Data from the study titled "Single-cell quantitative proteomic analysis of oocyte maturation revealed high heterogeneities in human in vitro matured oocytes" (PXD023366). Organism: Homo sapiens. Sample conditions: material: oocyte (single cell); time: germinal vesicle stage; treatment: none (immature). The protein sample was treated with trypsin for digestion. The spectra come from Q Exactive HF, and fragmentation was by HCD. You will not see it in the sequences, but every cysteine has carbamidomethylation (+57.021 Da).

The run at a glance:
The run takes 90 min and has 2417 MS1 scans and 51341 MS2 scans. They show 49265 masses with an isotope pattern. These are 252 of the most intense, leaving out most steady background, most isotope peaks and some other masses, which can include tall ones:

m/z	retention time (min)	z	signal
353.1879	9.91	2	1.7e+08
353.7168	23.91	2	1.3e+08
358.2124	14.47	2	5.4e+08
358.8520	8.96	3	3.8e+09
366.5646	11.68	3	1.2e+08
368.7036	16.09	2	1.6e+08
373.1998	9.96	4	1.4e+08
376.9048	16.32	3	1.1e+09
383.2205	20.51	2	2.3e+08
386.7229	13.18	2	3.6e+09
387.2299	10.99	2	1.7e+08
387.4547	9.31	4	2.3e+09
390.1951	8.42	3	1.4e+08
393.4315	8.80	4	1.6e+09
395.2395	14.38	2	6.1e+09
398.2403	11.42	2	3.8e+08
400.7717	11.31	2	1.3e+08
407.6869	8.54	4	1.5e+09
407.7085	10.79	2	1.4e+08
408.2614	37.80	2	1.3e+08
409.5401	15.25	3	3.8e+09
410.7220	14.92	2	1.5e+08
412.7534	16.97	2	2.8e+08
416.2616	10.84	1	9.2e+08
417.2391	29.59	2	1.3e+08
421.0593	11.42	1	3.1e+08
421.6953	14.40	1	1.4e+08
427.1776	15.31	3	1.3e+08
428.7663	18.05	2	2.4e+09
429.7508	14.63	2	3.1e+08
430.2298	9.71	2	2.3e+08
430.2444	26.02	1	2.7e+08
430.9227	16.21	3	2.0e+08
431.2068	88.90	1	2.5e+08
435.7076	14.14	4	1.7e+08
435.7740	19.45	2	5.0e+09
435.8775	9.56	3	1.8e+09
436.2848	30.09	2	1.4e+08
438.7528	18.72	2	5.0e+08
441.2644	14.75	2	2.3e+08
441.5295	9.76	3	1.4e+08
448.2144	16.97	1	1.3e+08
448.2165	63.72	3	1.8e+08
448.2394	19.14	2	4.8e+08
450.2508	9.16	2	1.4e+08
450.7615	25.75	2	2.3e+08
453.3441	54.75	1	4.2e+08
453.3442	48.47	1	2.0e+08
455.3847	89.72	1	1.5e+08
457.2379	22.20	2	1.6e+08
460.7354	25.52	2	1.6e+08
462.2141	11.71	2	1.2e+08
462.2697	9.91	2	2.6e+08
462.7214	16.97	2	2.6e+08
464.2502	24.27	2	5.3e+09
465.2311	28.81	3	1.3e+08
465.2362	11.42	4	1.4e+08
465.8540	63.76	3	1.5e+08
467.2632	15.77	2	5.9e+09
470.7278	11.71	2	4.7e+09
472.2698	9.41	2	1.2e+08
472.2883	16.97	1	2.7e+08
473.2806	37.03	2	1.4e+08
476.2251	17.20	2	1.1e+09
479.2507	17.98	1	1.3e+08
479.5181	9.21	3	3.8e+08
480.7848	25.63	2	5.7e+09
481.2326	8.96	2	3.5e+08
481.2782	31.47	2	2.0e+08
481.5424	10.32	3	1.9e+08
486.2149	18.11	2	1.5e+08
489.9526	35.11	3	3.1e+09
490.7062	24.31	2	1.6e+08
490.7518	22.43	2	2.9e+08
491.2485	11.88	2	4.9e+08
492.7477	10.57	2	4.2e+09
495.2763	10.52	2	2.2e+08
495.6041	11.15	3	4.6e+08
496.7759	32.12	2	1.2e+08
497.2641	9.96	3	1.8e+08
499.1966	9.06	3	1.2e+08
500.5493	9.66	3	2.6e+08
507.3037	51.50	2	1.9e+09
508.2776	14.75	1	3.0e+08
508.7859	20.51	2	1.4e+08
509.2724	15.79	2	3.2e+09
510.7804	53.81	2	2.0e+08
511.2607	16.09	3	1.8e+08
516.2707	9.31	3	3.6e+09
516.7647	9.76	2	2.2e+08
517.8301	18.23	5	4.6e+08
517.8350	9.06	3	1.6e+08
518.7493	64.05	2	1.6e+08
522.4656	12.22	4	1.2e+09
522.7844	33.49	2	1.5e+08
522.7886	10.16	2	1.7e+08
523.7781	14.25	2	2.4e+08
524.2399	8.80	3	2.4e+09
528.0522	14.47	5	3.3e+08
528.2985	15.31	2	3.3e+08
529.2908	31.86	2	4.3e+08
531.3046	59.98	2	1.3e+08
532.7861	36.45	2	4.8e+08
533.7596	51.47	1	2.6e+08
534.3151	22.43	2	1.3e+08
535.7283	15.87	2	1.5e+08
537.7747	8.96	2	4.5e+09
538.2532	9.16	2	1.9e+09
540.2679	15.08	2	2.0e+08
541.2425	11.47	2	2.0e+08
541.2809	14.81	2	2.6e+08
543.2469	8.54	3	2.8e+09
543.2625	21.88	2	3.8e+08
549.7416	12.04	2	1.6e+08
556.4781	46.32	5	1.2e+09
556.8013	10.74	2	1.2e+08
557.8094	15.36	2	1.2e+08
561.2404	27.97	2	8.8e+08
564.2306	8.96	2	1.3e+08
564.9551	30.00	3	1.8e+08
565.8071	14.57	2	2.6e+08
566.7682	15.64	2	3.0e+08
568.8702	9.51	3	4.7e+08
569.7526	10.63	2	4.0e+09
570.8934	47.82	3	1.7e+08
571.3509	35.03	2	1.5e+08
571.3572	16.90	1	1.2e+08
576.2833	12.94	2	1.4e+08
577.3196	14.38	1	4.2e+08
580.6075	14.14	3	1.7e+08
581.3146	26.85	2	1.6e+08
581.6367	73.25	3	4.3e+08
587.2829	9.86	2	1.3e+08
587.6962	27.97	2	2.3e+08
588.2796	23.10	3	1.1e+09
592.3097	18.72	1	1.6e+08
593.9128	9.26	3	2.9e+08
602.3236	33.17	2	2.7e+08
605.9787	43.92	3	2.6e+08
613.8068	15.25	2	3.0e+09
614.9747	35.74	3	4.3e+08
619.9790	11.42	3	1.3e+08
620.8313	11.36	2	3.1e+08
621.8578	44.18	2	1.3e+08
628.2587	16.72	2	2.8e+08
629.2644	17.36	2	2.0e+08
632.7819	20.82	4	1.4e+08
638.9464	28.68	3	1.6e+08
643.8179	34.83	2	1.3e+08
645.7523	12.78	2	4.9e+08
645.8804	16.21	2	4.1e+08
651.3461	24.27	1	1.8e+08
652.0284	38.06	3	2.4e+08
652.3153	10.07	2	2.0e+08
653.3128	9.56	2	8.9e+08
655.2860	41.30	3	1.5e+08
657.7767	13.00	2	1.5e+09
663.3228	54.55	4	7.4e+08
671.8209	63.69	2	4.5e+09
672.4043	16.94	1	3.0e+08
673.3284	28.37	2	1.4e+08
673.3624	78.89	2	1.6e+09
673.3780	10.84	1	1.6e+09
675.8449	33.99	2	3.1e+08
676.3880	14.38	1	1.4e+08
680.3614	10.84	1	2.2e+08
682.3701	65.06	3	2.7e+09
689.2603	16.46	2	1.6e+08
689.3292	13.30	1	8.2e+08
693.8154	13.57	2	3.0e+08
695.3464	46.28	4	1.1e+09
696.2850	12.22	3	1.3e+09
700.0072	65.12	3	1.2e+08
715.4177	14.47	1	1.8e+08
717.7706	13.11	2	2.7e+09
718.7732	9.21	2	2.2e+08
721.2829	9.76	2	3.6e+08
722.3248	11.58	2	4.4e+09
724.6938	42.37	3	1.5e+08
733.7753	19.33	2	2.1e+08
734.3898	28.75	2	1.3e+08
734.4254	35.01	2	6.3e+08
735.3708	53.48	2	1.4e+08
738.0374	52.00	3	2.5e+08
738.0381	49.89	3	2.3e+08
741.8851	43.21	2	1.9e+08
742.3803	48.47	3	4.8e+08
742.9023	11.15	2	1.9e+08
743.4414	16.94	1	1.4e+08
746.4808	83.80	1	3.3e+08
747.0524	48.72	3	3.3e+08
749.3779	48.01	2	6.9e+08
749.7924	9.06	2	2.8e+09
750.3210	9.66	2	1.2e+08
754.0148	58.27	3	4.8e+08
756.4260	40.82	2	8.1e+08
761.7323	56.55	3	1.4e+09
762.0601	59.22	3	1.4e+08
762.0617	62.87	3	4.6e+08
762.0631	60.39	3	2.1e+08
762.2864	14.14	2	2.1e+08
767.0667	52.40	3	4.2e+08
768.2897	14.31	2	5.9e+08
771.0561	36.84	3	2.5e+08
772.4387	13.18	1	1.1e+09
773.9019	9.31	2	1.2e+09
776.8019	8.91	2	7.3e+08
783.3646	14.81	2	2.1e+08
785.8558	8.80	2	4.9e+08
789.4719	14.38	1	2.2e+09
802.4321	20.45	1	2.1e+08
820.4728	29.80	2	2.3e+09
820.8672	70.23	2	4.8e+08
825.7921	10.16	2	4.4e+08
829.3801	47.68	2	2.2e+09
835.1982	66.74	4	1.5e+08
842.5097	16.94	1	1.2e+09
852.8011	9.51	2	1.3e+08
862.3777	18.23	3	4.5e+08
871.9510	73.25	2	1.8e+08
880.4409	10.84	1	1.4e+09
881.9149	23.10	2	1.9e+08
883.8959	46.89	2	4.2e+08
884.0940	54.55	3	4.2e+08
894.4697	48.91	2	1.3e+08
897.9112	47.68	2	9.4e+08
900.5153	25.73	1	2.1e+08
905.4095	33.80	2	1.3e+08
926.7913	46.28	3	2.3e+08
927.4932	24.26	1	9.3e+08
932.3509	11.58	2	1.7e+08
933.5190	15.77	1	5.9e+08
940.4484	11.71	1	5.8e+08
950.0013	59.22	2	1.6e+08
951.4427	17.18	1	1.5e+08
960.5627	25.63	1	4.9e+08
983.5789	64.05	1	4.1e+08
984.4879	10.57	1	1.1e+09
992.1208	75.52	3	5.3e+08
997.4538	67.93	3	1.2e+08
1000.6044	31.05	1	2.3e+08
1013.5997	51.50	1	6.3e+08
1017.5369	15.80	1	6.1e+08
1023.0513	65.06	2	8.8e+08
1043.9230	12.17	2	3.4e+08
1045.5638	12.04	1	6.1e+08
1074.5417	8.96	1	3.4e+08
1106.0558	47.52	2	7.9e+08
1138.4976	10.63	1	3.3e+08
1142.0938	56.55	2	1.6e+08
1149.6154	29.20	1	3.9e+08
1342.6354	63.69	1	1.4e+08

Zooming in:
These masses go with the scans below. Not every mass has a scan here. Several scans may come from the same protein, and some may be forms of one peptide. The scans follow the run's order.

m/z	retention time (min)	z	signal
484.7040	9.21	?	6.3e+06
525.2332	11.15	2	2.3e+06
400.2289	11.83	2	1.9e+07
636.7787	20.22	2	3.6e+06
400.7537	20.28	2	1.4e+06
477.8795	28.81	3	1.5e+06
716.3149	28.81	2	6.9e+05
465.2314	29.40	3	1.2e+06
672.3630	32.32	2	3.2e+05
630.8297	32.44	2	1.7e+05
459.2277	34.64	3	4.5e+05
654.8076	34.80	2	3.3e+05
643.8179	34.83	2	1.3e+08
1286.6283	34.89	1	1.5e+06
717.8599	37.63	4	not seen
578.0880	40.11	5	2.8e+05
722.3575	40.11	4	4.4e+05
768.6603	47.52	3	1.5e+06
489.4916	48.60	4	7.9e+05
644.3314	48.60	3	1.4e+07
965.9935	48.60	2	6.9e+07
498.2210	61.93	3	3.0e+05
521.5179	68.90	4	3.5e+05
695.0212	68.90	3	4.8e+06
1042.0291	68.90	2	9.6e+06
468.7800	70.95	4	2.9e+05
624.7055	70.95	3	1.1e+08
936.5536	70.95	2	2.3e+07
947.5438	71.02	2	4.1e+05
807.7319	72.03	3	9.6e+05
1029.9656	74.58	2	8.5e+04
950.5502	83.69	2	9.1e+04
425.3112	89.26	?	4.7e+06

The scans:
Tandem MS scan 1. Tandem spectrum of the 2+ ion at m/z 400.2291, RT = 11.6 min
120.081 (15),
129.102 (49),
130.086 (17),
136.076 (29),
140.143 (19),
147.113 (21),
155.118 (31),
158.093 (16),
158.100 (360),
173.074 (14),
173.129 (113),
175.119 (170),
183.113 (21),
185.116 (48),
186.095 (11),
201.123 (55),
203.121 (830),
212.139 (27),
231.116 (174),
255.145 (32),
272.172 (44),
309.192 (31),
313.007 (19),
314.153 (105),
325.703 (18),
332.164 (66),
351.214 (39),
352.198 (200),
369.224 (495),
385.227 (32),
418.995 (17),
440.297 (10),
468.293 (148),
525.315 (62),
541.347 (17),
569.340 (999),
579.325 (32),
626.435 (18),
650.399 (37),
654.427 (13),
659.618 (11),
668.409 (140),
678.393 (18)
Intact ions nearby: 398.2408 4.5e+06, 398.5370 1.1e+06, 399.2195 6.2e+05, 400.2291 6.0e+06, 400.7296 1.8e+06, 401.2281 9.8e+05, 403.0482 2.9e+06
What it could be:
1. MVTVPPR (confidence 99%)
Source protein: Major vault protein (MVP, Q14764)
What each peak is:
* 158.093 = y1-NH3
* 173.129 = VT-CO internal
* 175.119 = y1
* 183.113 = VT-H2O internal
* 201.123 = VT internal
* 203.121 = a2
* 231.116 = b2
* 255.145 = y2-NH3
* 272.172 = y2
* 314.153 = b3-H2O
* 325.703 = y6-H2O²⁺
* 332.164 = b3
* 351.214 = y3-H2O
* 352.198 = y3-NH3
* 369.224 = y3
* 468.293 = y4
* 569.340 = y5
* 650.399 = y6-H2O
* 668.409 = y6

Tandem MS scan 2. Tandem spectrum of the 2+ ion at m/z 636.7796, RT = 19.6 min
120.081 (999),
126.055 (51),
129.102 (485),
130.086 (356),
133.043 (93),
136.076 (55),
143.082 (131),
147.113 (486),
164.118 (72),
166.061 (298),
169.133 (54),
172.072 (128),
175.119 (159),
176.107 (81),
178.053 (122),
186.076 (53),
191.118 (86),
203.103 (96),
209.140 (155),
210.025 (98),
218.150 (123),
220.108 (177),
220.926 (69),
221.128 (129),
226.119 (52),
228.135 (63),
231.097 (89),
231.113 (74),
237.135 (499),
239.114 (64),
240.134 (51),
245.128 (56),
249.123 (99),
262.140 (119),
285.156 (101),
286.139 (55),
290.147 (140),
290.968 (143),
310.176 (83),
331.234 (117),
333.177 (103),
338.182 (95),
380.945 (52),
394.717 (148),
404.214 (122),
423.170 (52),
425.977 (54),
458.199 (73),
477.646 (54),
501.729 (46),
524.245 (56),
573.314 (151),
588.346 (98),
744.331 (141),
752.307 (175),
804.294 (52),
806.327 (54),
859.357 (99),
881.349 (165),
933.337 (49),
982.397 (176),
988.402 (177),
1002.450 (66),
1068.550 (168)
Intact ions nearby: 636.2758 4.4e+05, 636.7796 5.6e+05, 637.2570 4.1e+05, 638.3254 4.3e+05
What it could be:
1. NGLEDGYGEYR (confidence 90%)
Source protein: Alsin (ALS2, Q96Q42)
What each peak is:
* 136.076 = imm(Y)
* 172.072 = b2
* 175.119 = y1
* 285.156 = b3
* 338.182 = y2
* 524.245 = y4
* 744.331 = y6
* 806.327 = b8
* 859.357 = y7
* 988.402 = y8

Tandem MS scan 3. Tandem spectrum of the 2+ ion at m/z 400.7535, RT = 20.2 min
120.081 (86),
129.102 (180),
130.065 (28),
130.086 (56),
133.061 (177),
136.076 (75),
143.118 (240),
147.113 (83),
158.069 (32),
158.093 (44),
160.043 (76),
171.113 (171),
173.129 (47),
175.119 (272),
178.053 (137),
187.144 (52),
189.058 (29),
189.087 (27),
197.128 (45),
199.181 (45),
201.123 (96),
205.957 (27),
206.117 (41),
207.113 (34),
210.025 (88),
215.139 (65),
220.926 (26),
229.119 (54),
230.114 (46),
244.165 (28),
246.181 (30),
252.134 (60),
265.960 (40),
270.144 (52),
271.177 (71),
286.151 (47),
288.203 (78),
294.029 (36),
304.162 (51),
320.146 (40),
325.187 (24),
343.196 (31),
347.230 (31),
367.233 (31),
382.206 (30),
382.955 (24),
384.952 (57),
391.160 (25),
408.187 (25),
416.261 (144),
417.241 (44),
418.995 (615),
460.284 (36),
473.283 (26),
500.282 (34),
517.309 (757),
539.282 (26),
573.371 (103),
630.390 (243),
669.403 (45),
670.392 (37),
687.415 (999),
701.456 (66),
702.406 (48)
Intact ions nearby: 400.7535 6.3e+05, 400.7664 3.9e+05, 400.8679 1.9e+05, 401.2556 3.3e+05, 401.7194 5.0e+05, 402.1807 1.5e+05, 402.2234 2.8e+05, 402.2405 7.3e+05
What it could be:
1. LGITQLR (confidence 99%)
Source protein: Phenylalanine--tRNA ligase alpha subunit (FARSA, Q9Y285)
What each peak is:
* 143.118 = a2
* 158.093 = y1-NH3
* 171.113 = b2
* 175.119 = y1
* 187.144 = IT-CO internal
* 197.128 = IT-H2O internal
* 215.139 = IT internal
* 230.114 = TQ internal
* 271.177 = y2-NH3
* 288.203 = y2
* 325.187 = ITQ-H2O internal
* 343.196 = ITQ internal
* 367.233 = b4-H2O
* 416.261 = y3
* 500.282 = y4-NH3
* 517.309 = y4
* 630.390 = y5
* 669.403 = y6-H2O
* 670.392 = y6-NH3
* 687.415 = y6

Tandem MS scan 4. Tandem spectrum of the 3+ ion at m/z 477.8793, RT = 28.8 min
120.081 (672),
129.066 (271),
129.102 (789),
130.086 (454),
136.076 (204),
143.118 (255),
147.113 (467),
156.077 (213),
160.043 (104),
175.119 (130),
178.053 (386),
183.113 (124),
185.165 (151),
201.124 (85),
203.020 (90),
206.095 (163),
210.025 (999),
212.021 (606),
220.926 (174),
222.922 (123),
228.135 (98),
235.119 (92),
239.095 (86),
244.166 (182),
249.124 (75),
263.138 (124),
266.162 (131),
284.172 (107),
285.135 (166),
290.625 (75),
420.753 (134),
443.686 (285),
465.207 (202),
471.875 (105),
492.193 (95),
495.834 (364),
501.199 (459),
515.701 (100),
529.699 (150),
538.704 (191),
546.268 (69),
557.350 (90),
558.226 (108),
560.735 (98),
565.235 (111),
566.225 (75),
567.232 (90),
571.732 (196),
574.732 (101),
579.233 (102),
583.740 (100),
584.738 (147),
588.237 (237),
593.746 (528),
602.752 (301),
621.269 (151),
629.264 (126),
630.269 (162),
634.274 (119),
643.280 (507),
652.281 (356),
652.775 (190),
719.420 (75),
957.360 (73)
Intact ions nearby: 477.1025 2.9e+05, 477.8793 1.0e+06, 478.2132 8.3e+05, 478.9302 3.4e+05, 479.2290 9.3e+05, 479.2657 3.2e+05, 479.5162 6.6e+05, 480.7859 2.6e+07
What it could be:
1. GAVASVTFDDFHK plus a calcium ion in place of two protons (+37.947 Da), site not determined (confidence 90%)
Source protein: Major vault protein (MVP, Q14764)
What each peak is:
* 120.081 = imm(F)
* 129.066 = b2
* 129.102 = y1-H2O
* 130.086 = y1-NH3
* 147.113 = y1
* 228.135 = b3
* 266.162 = y2-H2O
* 284.172 = y2
* 471.875 = precursor-H2O³⁺
* 546.268 = y4
* 558.226 = y9-H2O²⁺
* 567.232 = y9²⁺
* 593.746 = y10-H2O²⁺
* 602.752 = y10²⁺
* 643.280 = y11-H2O²⁺
* 652.281 = y11²⁺

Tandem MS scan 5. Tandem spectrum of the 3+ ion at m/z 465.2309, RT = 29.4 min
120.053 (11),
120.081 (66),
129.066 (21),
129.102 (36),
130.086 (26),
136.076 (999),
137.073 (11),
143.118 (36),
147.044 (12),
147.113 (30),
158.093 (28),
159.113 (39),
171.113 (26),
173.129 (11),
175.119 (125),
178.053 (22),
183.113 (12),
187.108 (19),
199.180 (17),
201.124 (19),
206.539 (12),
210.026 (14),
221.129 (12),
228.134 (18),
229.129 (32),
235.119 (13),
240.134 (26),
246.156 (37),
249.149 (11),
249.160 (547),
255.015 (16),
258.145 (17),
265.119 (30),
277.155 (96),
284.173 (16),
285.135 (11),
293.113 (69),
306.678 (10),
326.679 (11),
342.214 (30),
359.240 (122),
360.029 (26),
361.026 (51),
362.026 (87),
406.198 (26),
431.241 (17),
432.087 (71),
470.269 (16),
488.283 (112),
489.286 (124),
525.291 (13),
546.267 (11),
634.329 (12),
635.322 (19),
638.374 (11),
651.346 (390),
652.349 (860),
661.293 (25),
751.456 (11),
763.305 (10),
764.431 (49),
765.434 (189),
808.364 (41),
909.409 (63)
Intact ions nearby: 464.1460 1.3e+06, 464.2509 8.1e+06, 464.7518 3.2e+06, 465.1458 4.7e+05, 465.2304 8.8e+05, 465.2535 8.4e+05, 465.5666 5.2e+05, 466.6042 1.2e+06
Relative to scan 4, this peptide measures about 37.95 Da lighter. Shared peaks include that scan's b2, b3, y1, y2 and y4.
What it could be:
1. GAVASVTFDDFHK (confidence 90%)
Source protein: Major vault protein (MVP, Q14764)
What each peak is:
* 120.081 = imm(F)
* 129.066 = b2
* 129.102 = y1-H2O
* 130.086 = y1-NH3
* 147.113 = y1
* 228.134 = b3
* 284.173 = y2
* 431.241 = y3
* 546.267 = y4
* 661.293 = y5
* 808.364 = y6
* 909.409 = y7
Probable second peptide in the scan: YLYEIAR/2 at m/z 464.25, with y1 175.119, y2 246.156, b2 277.155, y3 359.240, y4 488.283, y5 651.346, y6 764.431

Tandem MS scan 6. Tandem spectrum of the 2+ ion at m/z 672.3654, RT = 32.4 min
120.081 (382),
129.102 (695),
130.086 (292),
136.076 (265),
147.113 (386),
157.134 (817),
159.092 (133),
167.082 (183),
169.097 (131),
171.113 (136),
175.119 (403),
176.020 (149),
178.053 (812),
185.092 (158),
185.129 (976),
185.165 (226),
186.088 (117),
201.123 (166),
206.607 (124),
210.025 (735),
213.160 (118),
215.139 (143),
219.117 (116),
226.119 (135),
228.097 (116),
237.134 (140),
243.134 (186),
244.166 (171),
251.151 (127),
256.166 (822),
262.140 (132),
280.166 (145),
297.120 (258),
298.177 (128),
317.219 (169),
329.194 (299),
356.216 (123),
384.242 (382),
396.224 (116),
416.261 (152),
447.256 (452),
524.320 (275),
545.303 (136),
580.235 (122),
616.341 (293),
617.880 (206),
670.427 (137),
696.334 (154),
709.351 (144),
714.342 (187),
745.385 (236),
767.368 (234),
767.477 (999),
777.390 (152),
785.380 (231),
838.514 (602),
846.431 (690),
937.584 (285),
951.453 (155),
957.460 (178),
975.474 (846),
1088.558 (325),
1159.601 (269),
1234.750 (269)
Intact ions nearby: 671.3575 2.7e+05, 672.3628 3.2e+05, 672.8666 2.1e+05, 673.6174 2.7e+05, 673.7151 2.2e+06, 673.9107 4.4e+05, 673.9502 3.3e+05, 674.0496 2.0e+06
What it could be:
1. ALAIETEAELQR (confidence 99%)
Source protein: Major vault protein (MVP, Q14764)
What each peak is:
* 157.134 = a2
* 175.119 = y1
* 185.129 = b2
* 256.166 = b3
* 416.261 = y3
* 545.303 = y4
* 616.341 = y5
* 745.385 = y6
* 846.431 = y7
* 957.460 = y8-H2O
* 975.474 = y8
* 1088.558 = y9
* 1159.601 = y10

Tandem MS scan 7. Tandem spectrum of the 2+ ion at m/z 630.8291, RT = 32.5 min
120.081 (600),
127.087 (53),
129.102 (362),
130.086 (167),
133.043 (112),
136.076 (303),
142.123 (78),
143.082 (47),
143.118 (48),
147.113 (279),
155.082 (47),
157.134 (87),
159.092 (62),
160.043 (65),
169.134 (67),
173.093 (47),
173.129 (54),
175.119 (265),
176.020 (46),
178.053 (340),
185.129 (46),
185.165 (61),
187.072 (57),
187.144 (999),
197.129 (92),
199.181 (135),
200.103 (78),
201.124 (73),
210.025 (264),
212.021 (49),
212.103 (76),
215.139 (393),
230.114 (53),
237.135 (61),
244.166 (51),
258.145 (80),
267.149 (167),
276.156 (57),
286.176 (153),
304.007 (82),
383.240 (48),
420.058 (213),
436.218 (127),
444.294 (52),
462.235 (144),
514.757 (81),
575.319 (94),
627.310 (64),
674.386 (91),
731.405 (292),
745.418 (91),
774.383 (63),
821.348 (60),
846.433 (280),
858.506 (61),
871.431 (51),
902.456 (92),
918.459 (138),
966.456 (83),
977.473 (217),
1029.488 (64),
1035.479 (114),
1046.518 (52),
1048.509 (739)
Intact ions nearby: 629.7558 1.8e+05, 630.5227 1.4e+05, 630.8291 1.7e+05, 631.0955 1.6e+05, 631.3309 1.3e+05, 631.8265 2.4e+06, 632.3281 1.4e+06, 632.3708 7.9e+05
What it could be:
1. LTQDEVLWEK (confidence 99%)
Source protein: Major vault protein (MVP, Q14764)
What each peak is:
* 129.102 = y1-H2O
* 130.086 = y1-NH3
* 147.113 = y1
* 159.092 = imm(W)
* 187.144 = a2
* 197.129 = b2-H2O
* 215.139 = b2
* 258.145 = y2-H2O
* 276.156 = y2
* 462.235 = y3
* 514.757 = y8-H2O²⁺
* 575.319 = y4
* 674.386 = y5
* 918.459 = y7
* 1029.488 = y8-NH3
* 1046.518 = y8

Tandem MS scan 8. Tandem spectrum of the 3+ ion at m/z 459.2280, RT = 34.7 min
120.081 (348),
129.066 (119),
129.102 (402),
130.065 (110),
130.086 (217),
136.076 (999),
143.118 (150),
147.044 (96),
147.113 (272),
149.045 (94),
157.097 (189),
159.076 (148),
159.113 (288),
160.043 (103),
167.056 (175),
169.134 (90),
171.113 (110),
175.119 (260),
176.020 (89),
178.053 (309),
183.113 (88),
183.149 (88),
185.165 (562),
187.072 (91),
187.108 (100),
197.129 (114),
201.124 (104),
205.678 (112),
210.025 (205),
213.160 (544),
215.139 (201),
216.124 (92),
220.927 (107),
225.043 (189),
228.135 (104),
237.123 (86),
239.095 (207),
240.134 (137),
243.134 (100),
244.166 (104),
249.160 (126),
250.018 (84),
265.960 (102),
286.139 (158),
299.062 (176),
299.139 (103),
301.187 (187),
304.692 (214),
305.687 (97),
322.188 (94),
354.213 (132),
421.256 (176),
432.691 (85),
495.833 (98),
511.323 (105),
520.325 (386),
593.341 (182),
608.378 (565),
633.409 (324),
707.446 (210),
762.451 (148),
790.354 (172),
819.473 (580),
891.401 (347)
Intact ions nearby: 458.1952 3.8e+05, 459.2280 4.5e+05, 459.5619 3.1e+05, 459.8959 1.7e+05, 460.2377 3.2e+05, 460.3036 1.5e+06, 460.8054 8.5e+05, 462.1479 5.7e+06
What it could be:
1. GAVASVTFD[Dehydrated]DFHK (confidence 20%)
2. GAVASVTFDD[Dehydrated]FHK (confidence 20%)
Too few site-determining ions to place the modification firmly.
Source protein: Major vault protein (MVP, Q14764), if the peptide is right
What each peak is under the best match:
* 120.081 = imm(F)
* 129.066 = b2
* 129.102 = y1-H2O
* 130.086 = y1-NH3
* 147.113 = y1
* 216.124 = y3²⁺
* 228.135 = b3
* 790.354 = y6
* 891.401 = y7

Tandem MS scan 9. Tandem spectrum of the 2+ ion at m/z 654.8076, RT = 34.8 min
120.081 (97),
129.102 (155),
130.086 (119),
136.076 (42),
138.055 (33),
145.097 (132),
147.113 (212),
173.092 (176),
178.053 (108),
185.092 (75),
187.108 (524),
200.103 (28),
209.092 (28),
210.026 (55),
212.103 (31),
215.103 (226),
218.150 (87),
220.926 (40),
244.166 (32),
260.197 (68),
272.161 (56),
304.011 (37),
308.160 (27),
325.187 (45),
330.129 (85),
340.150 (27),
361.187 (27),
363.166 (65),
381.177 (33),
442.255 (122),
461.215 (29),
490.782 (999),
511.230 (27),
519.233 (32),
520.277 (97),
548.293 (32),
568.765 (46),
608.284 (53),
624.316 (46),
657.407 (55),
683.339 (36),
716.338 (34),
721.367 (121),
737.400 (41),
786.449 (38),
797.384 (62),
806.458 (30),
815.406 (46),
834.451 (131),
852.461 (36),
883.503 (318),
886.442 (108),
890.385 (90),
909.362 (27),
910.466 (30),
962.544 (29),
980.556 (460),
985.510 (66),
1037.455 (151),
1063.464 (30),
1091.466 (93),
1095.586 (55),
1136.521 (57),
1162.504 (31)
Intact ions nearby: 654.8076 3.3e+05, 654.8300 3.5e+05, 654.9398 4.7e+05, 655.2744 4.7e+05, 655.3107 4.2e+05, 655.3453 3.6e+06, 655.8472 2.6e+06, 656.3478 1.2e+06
What it could be:
1. TAVFGFETSEAK + a sodium ion in place of a proton (+21.982 Da) (site open) (confidence 40%)
Source protein: Major vault protein (MVP, Q14764), if the peptide is right
What each peak is:
* 120.081 = imm(F)
* 129.102 = y1-H2O
* 130.086 = y1-NH3
* 145.097 = a2
* 147.113 = y1
* 173.092 = b2
* 218.150 = y2
* 244.166 = a3
* 272.161 = b3
* 519.233 = y9²⁺
* 568.765 = y10²⁺
* 890.385 = y8
* 1037.455 = y9
* 1063.464 = a10
* 1091.466 = b10
* 1136.521 = y10
* 1162.504 = b11

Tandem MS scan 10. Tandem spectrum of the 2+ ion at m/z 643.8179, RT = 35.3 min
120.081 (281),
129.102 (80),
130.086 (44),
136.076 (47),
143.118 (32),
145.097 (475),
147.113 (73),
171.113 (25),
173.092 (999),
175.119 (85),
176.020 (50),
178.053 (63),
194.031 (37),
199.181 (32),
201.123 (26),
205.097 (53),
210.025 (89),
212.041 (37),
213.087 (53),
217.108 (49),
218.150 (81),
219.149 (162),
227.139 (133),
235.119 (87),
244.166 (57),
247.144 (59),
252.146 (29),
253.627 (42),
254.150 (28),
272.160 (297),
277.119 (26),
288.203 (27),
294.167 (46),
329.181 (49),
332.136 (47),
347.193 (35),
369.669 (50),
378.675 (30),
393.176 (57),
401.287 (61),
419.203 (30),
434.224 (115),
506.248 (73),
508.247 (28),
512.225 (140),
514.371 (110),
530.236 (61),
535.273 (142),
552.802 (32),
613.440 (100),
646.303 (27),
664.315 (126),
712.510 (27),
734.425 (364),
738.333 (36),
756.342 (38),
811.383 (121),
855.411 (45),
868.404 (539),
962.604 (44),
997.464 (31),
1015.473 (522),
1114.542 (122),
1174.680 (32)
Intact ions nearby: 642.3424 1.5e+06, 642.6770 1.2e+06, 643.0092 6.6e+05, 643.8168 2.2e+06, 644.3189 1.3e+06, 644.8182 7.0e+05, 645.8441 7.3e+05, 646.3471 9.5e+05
What it could be:
1. TAVFGFETSEAK (confidence 99%)
Source protein: Major vault protein (MVP, Q14764)
What each peak is:
* 120.081 = imm(F)
* 129.102 = y1-H2O
* 130.086 = y1-NH3
* 143.118 = AV-CO internal
* 145.097 = a2
* 147.113 = y1
* 171.113 = AV internal
* 173.092 = b2
* 201.123 = y2-NH3
* 205.097 = FG internal
* 218.150 = y2
* 219.149 = VF-CO internal
* 244.166 = a3
* 247.144 = VF internal
* 254.150 = b3-H2O
* 272.160 = b3
* 277.119 = FE internal
* 329.181 = y3-H2O
* 347.193 = y3
* 434.224 = y4
* 535.273 = y5
* 646.303 = y6-H2O
* 664.315 = y6
* 811.383 = y7
* 868.404 = y8
* 997.464 = y9-H2O
* 1015.473 = y9
* 1114.542 = y10

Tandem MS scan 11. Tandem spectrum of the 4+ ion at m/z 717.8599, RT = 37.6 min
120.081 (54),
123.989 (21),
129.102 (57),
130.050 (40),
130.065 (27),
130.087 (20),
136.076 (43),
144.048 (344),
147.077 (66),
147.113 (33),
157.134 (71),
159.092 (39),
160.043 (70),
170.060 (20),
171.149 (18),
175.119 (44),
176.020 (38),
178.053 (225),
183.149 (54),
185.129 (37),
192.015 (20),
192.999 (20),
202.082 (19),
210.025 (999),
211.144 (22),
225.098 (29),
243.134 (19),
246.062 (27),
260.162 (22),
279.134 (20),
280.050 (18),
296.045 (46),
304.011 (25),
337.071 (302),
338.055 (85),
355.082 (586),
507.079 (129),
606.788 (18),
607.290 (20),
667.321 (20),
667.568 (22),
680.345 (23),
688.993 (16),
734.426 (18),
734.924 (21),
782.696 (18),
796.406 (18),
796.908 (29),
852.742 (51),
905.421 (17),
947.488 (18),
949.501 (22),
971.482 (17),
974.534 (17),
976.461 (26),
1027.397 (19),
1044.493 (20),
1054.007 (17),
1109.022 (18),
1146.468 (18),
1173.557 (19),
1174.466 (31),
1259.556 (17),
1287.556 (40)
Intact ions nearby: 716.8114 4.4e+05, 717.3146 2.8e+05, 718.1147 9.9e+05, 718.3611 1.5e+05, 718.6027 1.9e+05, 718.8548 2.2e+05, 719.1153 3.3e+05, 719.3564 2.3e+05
What it could be:
1. ALQPLEEGEDEEKVSHQAGD[Dehydrated]HWLIR (confidence 25%)
Source protein: Major vault protein (MVP, Q14764), if the peptide is right
What each peak is:
* 157.134 = a2
* 159.092 = imm(W)
* 175.119 = y1
* 185.129 = b2
* 782.696 = y20³⁺
* 852.742 = y22³⁺
* 949.501 = y8
* 1044.493 = y18²⁺
* 1109.022 = y19²⁺

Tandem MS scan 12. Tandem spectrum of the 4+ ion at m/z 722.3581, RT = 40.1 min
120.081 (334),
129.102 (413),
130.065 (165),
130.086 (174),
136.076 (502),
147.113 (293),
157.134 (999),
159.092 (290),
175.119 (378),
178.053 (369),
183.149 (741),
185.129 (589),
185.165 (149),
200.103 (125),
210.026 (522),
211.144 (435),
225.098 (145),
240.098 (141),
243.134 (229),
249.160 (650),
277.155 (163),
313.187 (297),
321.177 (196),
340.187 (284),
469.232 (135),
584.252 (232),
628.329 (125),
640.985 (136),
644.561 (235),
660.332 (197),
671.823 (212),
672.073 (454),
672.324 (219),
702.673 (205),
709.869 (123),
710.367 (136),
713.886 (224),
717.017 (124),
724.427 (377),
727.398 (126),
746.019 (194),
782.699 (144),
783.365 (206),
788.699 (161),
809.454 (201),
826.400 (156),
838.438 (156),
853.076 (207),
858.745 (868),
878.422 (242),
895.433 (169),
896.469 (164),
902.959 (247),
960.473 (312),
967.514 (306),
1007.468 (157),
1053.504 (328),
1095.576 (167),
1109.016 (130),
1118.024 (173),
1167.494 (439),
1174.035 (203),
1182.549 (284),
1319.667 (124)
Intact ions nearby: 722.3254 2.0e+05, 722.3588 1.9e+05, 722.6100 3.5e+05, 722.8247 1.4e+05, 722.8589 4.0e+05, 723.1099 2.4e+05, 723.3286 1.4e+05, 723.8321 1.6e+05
What it could be:
1. ALQPLEEGEDEEKVSHQAGDHWLIR (confidence 99%)
Source protein: Major vault protein (MVP, Q14764)
What each peak is:
* 157.134 = a2
* 159.092 = imm(W)
* 175.119 = y1
* 183.149 = PL-CO internal
* 185.129 = b2
* 200.103 = QA internal
* 211.144 = PL internal
* 225.098 = SH internal
* 243.134 = LE internal
* 313.187 = b3
* 340.187 = PLE internal
* 469.232 = PLEE internal
* 660.332 = y11²⁺
* 702.673 = y18³⁺
* 709.869 = y12²⁺
* 710.367 = y12²⁺ isotope
* 724.427 = y5
* 788.699 = y20³⁺
* 826.400 = y21³⁺
* 838.438 = b8
* 858.745 = y22³⁺
* 896.469 = y7
* 902.959 = y15²⁺
* 960.473 = y16²⁺
* 967.514 = y8
* 1053.504 = y18²⁺
* 1095.576 = y9
* 1109.016 = y19-H2O²⁺
* 1118.024 = y19²⁺
* 1174.035 = y20-NH3²⁺
* 1182.549 = y20²⁺
* 1319.667 = y11

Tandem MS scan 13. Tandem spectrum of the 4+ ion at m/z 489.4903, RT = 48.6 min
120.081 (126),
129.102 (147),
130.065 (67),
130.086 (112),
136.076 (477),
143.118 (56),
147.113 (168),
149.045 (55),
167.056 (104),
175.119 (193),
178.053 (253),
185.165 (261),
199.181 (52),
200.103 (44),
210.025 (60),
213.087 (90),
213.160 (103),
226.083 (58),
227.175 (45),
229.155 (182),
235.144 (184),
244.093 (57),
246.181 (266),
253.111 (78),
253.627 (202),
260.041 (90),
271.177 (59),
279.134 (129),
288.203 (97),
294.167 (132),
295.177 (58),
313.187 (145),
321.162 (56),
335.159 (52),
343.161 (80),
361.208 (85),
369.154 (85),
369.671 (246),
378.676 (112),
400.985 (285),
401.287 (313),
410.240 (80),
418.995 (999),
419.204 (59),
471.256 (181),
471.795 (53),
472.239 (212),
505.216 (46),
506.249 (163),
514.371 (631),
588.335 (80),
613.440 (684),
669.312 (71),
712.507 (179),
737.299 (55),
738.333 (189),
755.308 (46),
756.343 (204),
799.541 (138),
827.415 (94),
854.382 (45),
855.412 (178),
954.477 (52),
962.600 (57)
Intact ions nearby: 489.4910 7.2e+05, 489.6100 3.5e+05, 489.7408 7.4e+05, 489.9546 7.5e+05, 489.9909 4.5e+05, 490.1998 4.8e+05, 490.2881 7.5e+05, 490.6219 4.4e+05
What it could be:
1. QAIPLDENEGIYVQDVK plus an aluminium ion in place of three protons (+23.958 Da), site not determined (confidence 40%)
Source protein: Major vault protein (MVP, Q14764), if the peptide is right
What each peak is:
* 129.102 = y1-H2O
* 130.086 = y1-NH3
* 136.076 = imm(Y)
* 147.113 = y1
* 200.103 = b2
* 229.155 = y2-NH3
* 246.181 = y2
* 295.177 = b3-H2O
* 313.187 = b3
* 343.161 = VQD internal
* 361.208 = y3
* 410.240 = b4
* 471.256 = y4-H2O
* 472.239 = y4-NH3
* 588.335 = y5

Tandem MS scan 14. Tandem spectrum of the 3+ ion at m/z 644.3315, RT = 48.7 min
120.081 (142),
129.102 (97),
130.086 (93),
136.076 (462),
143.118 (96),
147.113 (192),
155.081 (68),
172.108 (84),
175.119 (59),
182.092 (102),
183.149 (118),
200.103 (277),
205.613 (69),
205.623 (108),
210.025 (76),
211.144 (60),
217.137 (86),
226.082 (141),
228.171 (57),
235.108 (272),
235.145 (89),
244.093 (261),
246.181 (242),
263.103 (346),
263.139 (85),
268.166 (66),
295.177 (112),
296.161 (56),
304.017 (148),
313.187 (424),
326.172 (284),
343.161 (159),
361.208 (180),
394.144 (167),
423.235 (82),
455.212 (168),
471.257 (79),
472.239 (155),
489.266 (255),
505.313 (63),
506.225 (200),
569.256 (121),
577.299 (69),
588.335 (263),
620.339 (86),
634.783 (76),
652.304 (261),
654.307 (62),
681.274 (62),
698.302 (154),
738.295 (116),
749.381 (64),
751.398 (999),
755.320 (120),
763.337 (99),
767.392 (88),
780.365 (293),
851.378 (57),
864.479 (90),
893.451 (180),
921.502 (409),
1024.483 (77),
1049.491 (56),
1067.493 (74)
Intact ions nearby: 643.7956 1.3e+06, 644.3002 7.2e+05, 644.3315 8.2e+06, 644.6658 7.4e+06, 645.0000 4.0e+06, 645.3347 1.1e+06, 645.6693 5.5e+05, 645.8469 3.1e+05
What it could be:
1. QAIPLDENEGIYVQDVK (confidence 99%)
Source protein: Major vault protein (MVP, Q14764)
What each peak is:
* 129.102 = y1-H2O
* 130.086 = y1-NH3
* 136.076 = imm(Y)
* 147.113 = y1
* 172.108 = a2
* 182.092 = b2-H2O
* 183.149 = IP-CO internal
* 200.103 = b2
* 211.144 = IP internal
* 226.082 = EN-H2O internal
* 228.171 = y2-H2O
* 235.145 = YV-CO internal
* 244.093 = EN internal
* 246.181 = y2
* 263.139 = YV internal
* 295.177 = b3-H2O
* 296.161 = b3-NH3
* 313.187 = b3
* 326.172 = PLD internal
* 343.161 = VQD internal
* 361.208 = y3
* 455.212 = PLDE internal
* 471.257 = y4-H2O
* 472.239 = y4-NH3
* 489.266 = y4
* 505.313 = b5-H2O
* 506.225 = YVQD internal
* 569.256 = PLDEN internal
* 588.335 = y5
* 620.339 = b6-H2O
* 698.302 = PLDENE internal
* 749.381 = b7-H2O
* 751.398 = y6
* 767.392 = b7
* 864.479 = y7
* 893.451 = y16-NH3²⁺
* 921.502 = y8
* 1049.491 = b10-H2O
* 1067.493 = b10

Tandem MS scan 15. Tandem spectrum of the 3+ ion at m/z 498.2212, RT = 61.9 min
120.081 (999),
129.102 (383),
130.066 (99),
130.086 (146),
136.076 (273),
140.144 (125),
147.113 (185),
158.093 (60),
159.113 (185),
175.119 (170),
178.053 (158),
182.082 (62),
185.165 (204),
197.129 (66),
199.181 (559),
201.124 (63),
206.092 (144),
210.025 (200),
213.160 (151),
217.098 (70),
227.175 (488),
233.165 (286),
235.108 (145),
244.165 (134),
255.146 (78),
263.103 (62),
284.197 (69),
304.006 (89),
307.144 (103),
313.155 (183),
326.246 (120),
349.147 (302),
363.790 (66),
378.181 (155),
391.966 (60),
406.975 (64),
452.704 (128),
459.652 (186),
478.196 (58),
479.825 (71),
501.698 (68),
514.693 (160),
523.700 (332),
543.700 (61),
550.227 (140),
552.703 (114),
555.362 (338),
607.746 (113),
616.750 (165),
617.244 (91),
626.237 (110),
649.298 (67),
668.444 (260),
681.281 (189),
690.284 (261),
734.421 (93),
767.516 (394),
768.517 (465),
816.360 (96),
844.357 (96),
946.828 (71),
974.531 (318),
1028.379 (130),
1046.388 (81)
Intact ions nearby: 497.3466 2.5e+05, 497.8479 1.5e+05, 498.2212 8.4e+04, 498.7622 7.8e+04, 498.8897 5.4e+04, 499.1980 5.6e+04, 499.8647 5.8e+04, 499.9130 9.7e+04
What it could be:
1. LFSVPDFVGDACK with a calcium ion in place of two protons (+37.947 Da) (unlocalised) (confidence 90%)
Source protein: Major vault protein (MVP, Q14764)
What each peak is:
* 120.081 = imm(F)
* 129.102 = y1-H2O
* 130.086 = y1-NH3
* 147.113 = y1
* 233.165 = a2
* 307.144 = y2
* 378.181 = y3
* 514.693 = y9-H2O²⁺
* 523.700 = y9²⁺
* 550.227 = y5
* 607.746 = y11-H2O²⁺
* 616.750 = y11²⁺
* 649.298 = y6
* 681.281 = y12-H2O²⁺
* 690.284 = y12²⁺
* 816.360 = a7
* 844.357 = b7
* 1028.379 = y9-H2O
* 1046.388 = y9

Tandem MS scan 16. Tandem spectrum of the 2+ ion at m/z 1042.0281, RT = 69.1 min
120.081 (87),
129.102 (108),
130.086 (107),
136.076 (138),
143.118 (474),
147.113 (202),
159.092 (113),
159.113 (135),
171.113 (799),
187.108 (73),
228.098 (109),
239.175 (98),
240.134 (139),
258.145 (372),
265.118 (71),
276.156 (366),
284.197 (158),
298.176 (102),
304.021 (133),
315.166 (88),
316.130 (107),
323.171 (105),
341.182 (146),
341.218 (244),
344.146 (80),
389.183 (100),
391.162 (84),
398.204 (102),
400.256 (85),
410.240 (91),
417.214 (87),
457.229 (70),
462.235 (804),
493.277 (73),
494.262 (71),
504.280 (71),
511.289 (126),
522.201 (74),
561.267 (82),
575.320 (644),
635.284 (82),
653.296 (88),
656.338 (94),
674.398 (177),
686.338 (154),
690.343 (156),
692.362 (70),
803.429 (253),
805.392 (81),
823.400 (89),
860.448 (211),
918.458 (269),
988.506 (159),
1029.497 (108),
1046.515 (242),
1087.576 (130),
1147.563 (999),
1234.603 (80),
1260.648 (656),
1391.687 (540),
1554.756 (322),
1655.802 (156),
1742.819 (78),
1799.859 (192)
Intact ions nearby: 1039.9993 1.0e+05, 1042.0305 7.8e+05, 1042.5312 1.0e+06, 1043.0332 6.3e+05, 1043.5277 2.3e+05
Relative to scan 7, the neutral mass is about 822.40 Da heavier. The peaks in common include that scan's y1, y2, y3, y4, y7 and y8.
What it could be:
1. AVIGSTYMLTQDEVLWEK (confidence 99%)
Source protein: Major vault protein (MVP, Q14764)
What each peak is:
* 129.102 = y1-H2O
* 130.086 = y1-NH3
* 136.076 = imm(Y)
* 143.118 = a2
* 147.113 = y1
* 159.092 = imm(W)
* 171.113 = b2
* 258.145 = y2-H2O
* 265.118 = TY internal
* 276.156 = y2
* 284.197 = b3
* 316.130 = WE internal
* 341.218 = b4
* 344.146 = DEV internal
* 410.240 = b5-H2O
* 457.229 = DEVL internal
* 462.235 = y3
* 511.289 = b6-H2O
* 575.320 = y4
* 692.362 = b7
* 803.429 = y6
* 805.392 = b8-H2O
* 823.400 = b8
* 918.458 = y7
* 1029.497 = y8-NH3
* 1046.515 = y8
* 1147.563 = y9
* 1260.648 = y10
* 1391.687 = y11
* 1554.756 = y12
* 1655.802 = y13
* 1742.819 = y14
* 1799.859 = y15

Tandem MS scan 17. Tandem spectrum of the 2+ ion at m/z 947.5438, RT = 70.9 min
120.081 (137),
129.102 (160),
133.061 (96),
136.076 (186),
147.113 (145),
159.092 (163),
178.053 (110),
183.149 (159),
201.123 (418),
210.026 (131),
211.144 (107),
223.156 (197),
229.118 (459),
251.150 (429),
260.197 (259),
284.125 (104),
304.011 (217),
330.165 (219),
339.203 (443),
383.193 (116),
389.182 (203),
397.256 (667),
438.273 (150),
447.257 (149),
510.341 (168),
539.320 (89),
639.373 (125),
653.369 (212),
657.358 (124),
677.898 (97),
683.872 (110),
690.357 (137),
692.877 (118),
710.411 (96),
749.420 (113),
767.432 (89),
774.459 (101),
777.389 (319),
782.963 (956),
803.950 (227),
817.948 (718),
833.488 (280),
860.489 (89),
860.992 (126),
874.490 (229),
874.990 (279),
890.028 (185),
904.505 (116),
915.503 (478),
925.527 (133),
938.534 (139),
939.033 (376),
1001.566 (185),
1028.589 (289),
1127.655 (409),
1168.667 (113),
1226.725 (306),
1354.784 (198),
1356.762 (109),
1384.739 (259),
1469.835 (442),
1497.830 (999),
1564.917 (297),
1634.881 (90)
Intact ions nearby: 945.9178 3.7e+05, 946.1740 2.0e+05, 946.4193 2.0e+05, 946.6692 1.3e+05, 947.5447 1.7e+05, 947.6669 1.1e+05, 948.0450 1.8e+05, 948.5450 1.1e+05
What it could be: no reliable match

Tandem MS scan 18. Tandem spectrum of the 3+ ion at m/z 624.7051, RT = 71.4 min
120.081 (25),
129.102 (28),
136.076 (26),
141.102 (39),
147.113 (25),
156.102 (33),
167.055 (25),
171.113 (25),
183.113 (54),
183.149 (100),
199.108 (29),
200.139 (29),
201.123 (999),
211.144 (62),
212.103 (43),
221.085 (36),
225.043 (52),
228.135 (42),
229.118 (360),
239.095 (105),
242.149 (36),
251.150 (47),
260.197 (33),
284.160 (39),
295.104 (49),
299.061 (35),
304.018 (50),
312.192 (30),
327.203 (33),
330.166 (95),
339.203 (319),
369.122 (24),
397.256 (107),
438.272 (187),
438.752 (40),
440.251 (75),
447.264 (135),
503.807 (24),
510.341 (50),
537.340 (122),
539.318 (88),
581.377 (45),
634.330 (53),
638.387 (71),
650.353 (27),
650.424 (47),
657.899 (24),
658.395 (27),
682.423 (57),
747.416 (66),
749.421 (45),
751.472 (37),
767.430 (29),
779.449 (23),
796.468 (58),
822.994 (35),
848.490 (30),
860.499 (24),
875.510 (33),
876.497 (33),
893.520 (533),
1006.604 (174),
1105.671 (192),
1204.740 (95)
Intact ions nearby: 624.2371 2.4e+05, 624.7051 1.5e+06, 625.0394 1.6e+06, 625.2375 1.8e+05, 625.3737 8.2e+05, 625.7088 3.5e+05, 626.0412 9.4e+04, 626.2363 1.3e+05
What it could be:
1. DITPLQVVLPNTALHLK (confidence 99%)
Source protein: Major vault protein (MVP, Q14764)
What each peak is:
* 129.102 = y1-H2O
* 147.113 = y1
* 171.113 = TP-CO internal
* 183.149 = PL-CO internal
* 199.108 = TP internal
* 200.139 = QV-CO internal
* 201.123 = a2
* 211.144 = PL internal
* 212.103 = PN internal
* 228.135 = QV internal
* 229.118 = b2
* 242.149 = LQ internal
* 251.150 = LH internal
* 260.197 = y2
* 312.192 = ITP internal
* 327.203 = QVV internal
* 330.166 = b3
* 339.203 = PLQ internal
* 397.256 = y3
* 438.272 = PLQV internal
* 438.752 = y8-NH3²⁺
* 440.251 = TPLQ internal
* 447.264 = y8²⁺
* 503.807 = y9²⁺
* 510.341 = y4
* 537.340 = PLQVV internal
* 581.377 = y5
* 634.330 = PNTALH internal
* 650.353 = b6-H2O
* 650.424 = PLQVVL internal
* 657.899 = y12-H2O²⁺
* 658.395 = y12-NH3²⁺
* 682.423 = y6
* 749.421 = b7-H2O
* 767.430 = b7
* 796.468 = y7
* 848.490 = b8-H2O
* 875.510 = y8-H2O
* 876.497 = y8-NH3
* 893.520 = y8
* 1006.604 = y9
* 1105.671 = y10
* 1204.740 = y11

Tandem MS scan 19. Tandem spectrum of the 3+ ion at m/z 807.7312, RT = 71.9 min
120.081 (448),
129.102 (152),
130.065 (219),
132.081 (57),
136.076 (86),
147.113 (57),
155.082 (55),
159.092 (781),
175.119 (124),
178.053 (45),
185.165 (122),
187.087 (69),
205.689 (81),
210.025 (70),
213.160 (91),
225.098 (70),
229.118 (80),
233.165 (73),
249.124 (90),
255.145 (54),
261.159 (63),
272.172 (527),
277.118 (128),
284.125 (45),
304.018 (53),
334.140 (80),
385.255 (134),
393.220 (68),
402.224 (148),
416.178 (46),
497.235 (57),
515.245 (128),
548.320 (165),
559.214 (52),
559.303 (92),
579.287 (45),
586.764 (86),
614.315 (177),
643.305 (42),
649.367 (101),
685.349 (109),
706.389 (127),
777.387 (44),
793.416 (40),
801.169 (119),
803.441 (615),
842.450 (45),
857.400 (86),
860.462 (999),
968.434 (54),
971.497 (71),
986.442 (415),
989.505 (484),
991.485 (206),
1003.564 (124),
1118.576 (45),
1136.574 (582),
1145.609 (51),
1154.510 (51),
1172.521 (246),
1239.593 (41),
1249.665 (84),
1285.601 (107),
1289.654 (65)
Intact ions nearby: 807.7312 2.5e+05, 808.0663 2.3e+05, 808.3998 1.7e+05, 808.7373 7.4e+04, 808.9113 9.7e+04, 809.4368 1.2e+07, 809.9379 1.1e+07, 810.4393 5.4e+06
What it could be:
1. DGDKVVAGDEWLFEGPGTYIPR (confidence 99%)
Source protein: Major vault protein (MVP, Q14764)
What each peak is:
* 120.081 = imm(F)
* 136.076 = imm(Y)
* 155.082 = GP internal
* 159.092 = imm(W)
* 175.119 = y1
* 233.165 = LF-CO internal
* 249.124 = b5-H2O²⁺
* 255.145 = y2-NH3
* 261.159 = LF internal
* 272.172 = y2
* 277.118 = FE internal
* 284.125 = EGP internal
* 334.140 = FEG internal
* 385.255 = y3
* 393.220 = y7-H2O²⁺
* 402.224 = y7²⁺
* 416.178 = b4
* 497.235 = b5-H2O
* 515.245 = b5
* 548.320 = y4
* 586.764 = b11²⁺
* 614.315 = b6
* 643.305 = b12²⁺
* 649.367 = y5
* 685.349 = b7
* 706.389 = y6
* 803.441 = y7
* 842.450 = y8-H2O
* 857.400 = b9
* 860.462 = y8
* 968.434 = b10-H2O
* 971.497 = y9-H2O
* 986.442 = b10
* 989.505 = y9
* 1136.574 = y10
* 1154.510 = b11-H2O
* 1172.521 = b11
* 1249.665 = y11
* 1285.601 = b12

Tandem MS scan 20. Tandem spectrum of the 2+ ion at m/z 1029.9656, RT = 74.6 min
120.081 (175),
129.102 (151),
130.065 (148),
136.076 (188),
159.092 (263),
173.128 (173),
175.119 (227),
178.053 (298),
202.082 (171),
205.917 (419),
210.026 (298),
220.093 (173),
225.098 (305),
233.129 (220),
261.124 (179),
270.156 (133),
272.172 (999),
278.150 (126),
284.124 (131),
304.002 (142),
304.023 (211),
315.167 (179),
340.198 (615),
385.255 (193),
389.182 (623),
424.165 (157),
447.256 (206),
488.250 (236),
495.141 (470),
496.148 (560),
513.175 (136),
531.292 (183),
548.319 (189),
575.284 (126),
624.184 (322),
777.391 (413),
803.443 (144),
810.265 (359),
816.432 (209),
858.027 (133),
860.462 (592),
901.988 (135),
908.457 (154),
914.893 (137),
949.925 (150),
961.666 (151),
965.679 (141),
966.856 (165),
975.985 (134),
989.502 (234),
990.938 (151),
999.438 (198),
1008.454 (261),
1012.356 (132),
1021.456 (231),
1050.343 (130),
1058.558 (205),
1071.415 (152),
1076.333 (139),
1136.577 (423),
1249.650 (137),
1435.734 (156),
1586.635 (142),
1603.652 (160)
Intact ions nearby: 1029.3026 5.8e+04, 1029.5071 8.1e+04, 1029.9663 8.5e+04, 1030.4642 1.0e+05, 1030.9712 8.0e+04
Compared with scan 19, the neutral mass is about 362.26 Da lighter. The peaks in common include that scan's y2, y3, y4, y7, y8, y9, y10 and y11. Shifted by that mass: scan 19's b9 to 495.141 (b5 here), b10 to 624.184 (b6 here), b11 to 810.265 (b7 here).
What it could be:
1. VVAGDEWLFEGPGTYIPR + an iron(III) ion in place of three protons (+52.911 Da) (site open) (confidence 90%)
Source protein: Major vault protein (MVP, Q14764)
What each peak is:
* 120.081 = imm(F)
* 136.076 = imm(Y)
* 159.092 = imm(W)
* 175.119 = y1
* 272.172 = y2
* 284.124 = EGP internal
* 385.255 = y3
* 495.141 = b5
* 531.292 = y4-NH3
* 548.319 = y4
* 624.184 = b6
* 803.443 = y7
* 810.265 = b7
* 860.462 = y8
* 989.502 = y9
* 1021.456 = precursor-NH3²⁺
* 1136.577 = y10
* 1249.650 = y11
* 1435.734 = y12

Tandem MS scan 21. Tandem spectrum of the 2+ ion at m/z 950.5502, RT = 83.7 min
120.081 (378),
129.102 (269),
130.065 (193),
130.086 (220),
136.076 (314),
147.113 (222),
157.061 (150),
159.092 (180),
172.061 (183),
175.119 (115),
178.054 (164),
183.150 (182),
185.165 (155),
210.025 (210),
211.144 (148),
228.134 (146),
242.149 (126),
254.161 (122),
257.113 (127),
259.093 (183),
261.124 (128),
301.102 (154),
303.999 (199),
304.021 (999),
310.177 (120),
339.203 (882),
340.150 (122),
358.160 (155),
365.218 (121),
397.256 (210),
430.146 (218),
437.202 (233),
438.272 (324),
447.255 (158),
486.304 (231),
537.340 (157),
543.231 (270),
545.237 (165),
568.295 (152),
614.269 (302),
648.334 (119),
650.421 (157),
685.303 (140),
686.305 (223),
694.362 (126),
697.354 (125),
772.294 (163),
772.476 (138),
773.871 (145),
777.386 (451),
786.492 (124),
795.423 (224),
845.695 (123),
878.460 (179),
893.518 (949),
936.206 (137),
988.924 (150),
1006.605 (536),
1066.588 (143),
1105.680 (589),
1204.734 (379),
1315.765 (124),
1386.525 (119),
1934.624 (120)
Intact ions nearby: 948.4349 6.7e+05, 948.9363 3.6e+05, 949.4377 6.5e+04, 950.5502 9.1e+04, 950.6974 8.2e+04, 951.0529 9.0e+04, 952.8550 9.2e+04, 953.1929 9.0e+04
Compared with scan 18, the neutral mass is about 27.99 Da heavier. The peaks in common include scan 18's y1, y3, y8, y9, y10 and y11. Moved by the same mass: that scan's b2 to 257.113, b3 to 358.160, b7 to 795.423.
What it could be:
1. [Formyl]-DITPLQVVLPNTALHLK (confidence 85%)
Source protein: Major vault protein (MVP, Q14764)
What each peak is:
* 129.102 = y1-H2O
* 130.086 = y1-NH3
* 147.113 = y1
* 257.113 = b2
* 339.203 = PLQ internal
* 340.150 = b3-H2O
* 358.160 = b3
* 397.256 = y3
* 437.202 = b4-H2O
* 438.272 = PLQV internal
* 537.340 = PLQVV internal
* 568.295 = b5
* 650.421 = PLQVVL internal
* 795.423 = b7
* 893.518 = y8
* 1006.605 = y9
* 1105.680 = y10
* 1204.734 = y11
* 1315.765 = y12-NH3

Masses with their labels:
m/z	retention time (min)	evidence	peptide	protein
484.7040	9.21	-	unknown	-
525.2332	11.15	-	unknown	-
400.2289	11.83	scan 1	MVTVPPR	MVP
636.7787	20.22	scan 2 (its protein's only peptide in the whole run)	NGLEDGYGEYR	ALS2 (rests on one peptide)
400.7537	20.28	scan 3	LGITQLR	FARSA
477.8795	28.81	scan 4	GAVASVTFDDFHK with a calcium ion in place of two protons (+37.947 Da); the site is not settled	MVP
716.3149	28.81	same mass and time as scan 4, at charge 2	GAVASVTFDDFHK and a calcium ion in place of two protons (+37.947 Da), position not fixed by the fragments	MVP
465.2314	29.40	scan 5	GAVASVTFDDFHK	MVP
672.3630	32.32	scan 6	ALAIETEAELQR	MVP
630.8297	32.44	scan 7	LTQDEVLWEK	MVP
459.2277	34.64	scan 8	GAVASVTFD[Dehydrated]DFHK (only a guess)	MVP, if the peptide is right
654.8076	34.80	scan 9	TAVFGFETSEAK + a sodium ion in place of a proton (+21.982 Da) (site open) (only a guess)	MVP, if the peptide is right
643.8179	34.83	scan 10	TAVFGFETSEAK	MVP
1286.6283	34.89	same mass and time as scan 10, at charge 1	TAVFGFETSEAK	MVP
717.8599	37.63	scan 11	ALQPLEEGEDEEKVSHQAGD[Dehydrated]HWLIR (only a guess)	MVP, if the peptide is right
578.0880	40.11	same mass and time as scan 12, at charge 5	ALQPLEEGEDEEKVSHQAGDHWLIR	MVP
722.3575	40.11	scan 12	ALQPLEEGEDEEKVSHQAGDHWLIR	MVP
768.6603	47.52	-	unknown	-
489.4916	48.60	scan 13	QAIPLDENEGIYVQDVK + an aluminium ion in place of three protons (+23.958 Da) (site open) (only a guess)	MVP, if the peptide is right
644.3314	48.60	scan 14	QAIPLDENEGIYVQDVK	MVP
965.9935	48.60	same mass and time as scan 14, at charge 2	QAIPLDENEGIYVQDVK	MVP
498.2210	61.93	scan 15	LFSVPDFVGDACK and a calcium ion in place of two protons (+37.947 Da), position not fixed by the fragments	MVP
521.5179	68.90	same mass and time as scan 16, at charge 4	AVIGSTYMLTQDEVLWEK	MVP
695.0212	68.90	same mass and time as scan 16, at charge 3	AVIGSTYMLTQDEVLWEK	MVP
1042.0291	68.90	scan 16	AVIGSTYMLTQDEVLWEK	MVP
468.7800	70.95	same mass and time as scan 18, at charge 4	DITPLQVVLPNTALHLK	MVP
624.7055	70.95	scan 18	DITPLQVVLPNTALHLK	MVP
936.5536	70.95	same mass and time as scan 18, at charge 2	DITPLQVVLPNTALHLK	MVP
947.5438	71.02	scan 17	unknown	-
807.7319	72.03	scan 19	DGDKVVAGDEWLFEGPGTYIPR	MVP
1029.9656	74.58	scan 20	VVAGDEWLFEGPGTYIPR and an iron(III) ion in place of three protons (+52.911 Da), position not fixed by the fragments	MVP
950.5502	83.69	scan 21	[Formyl]-DITPLQVVLPNTALHLK	MVP
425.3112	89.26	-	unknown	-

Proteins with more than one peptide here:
- Scans 1, 4, 5, 6, 7, 10, 12, 14, 15, 16, 18, 19, 20 and 21: 12 peptides of Major vault protein (MVP, Q14764). These scans cover residues 50-56, 108-124, 133-154, 336-360, 378-394, 400-417, 561-573, 581-593, 601-612 and 750-761 of its 893 residues. Scans 8, 9, 11 and 13 may belong here too.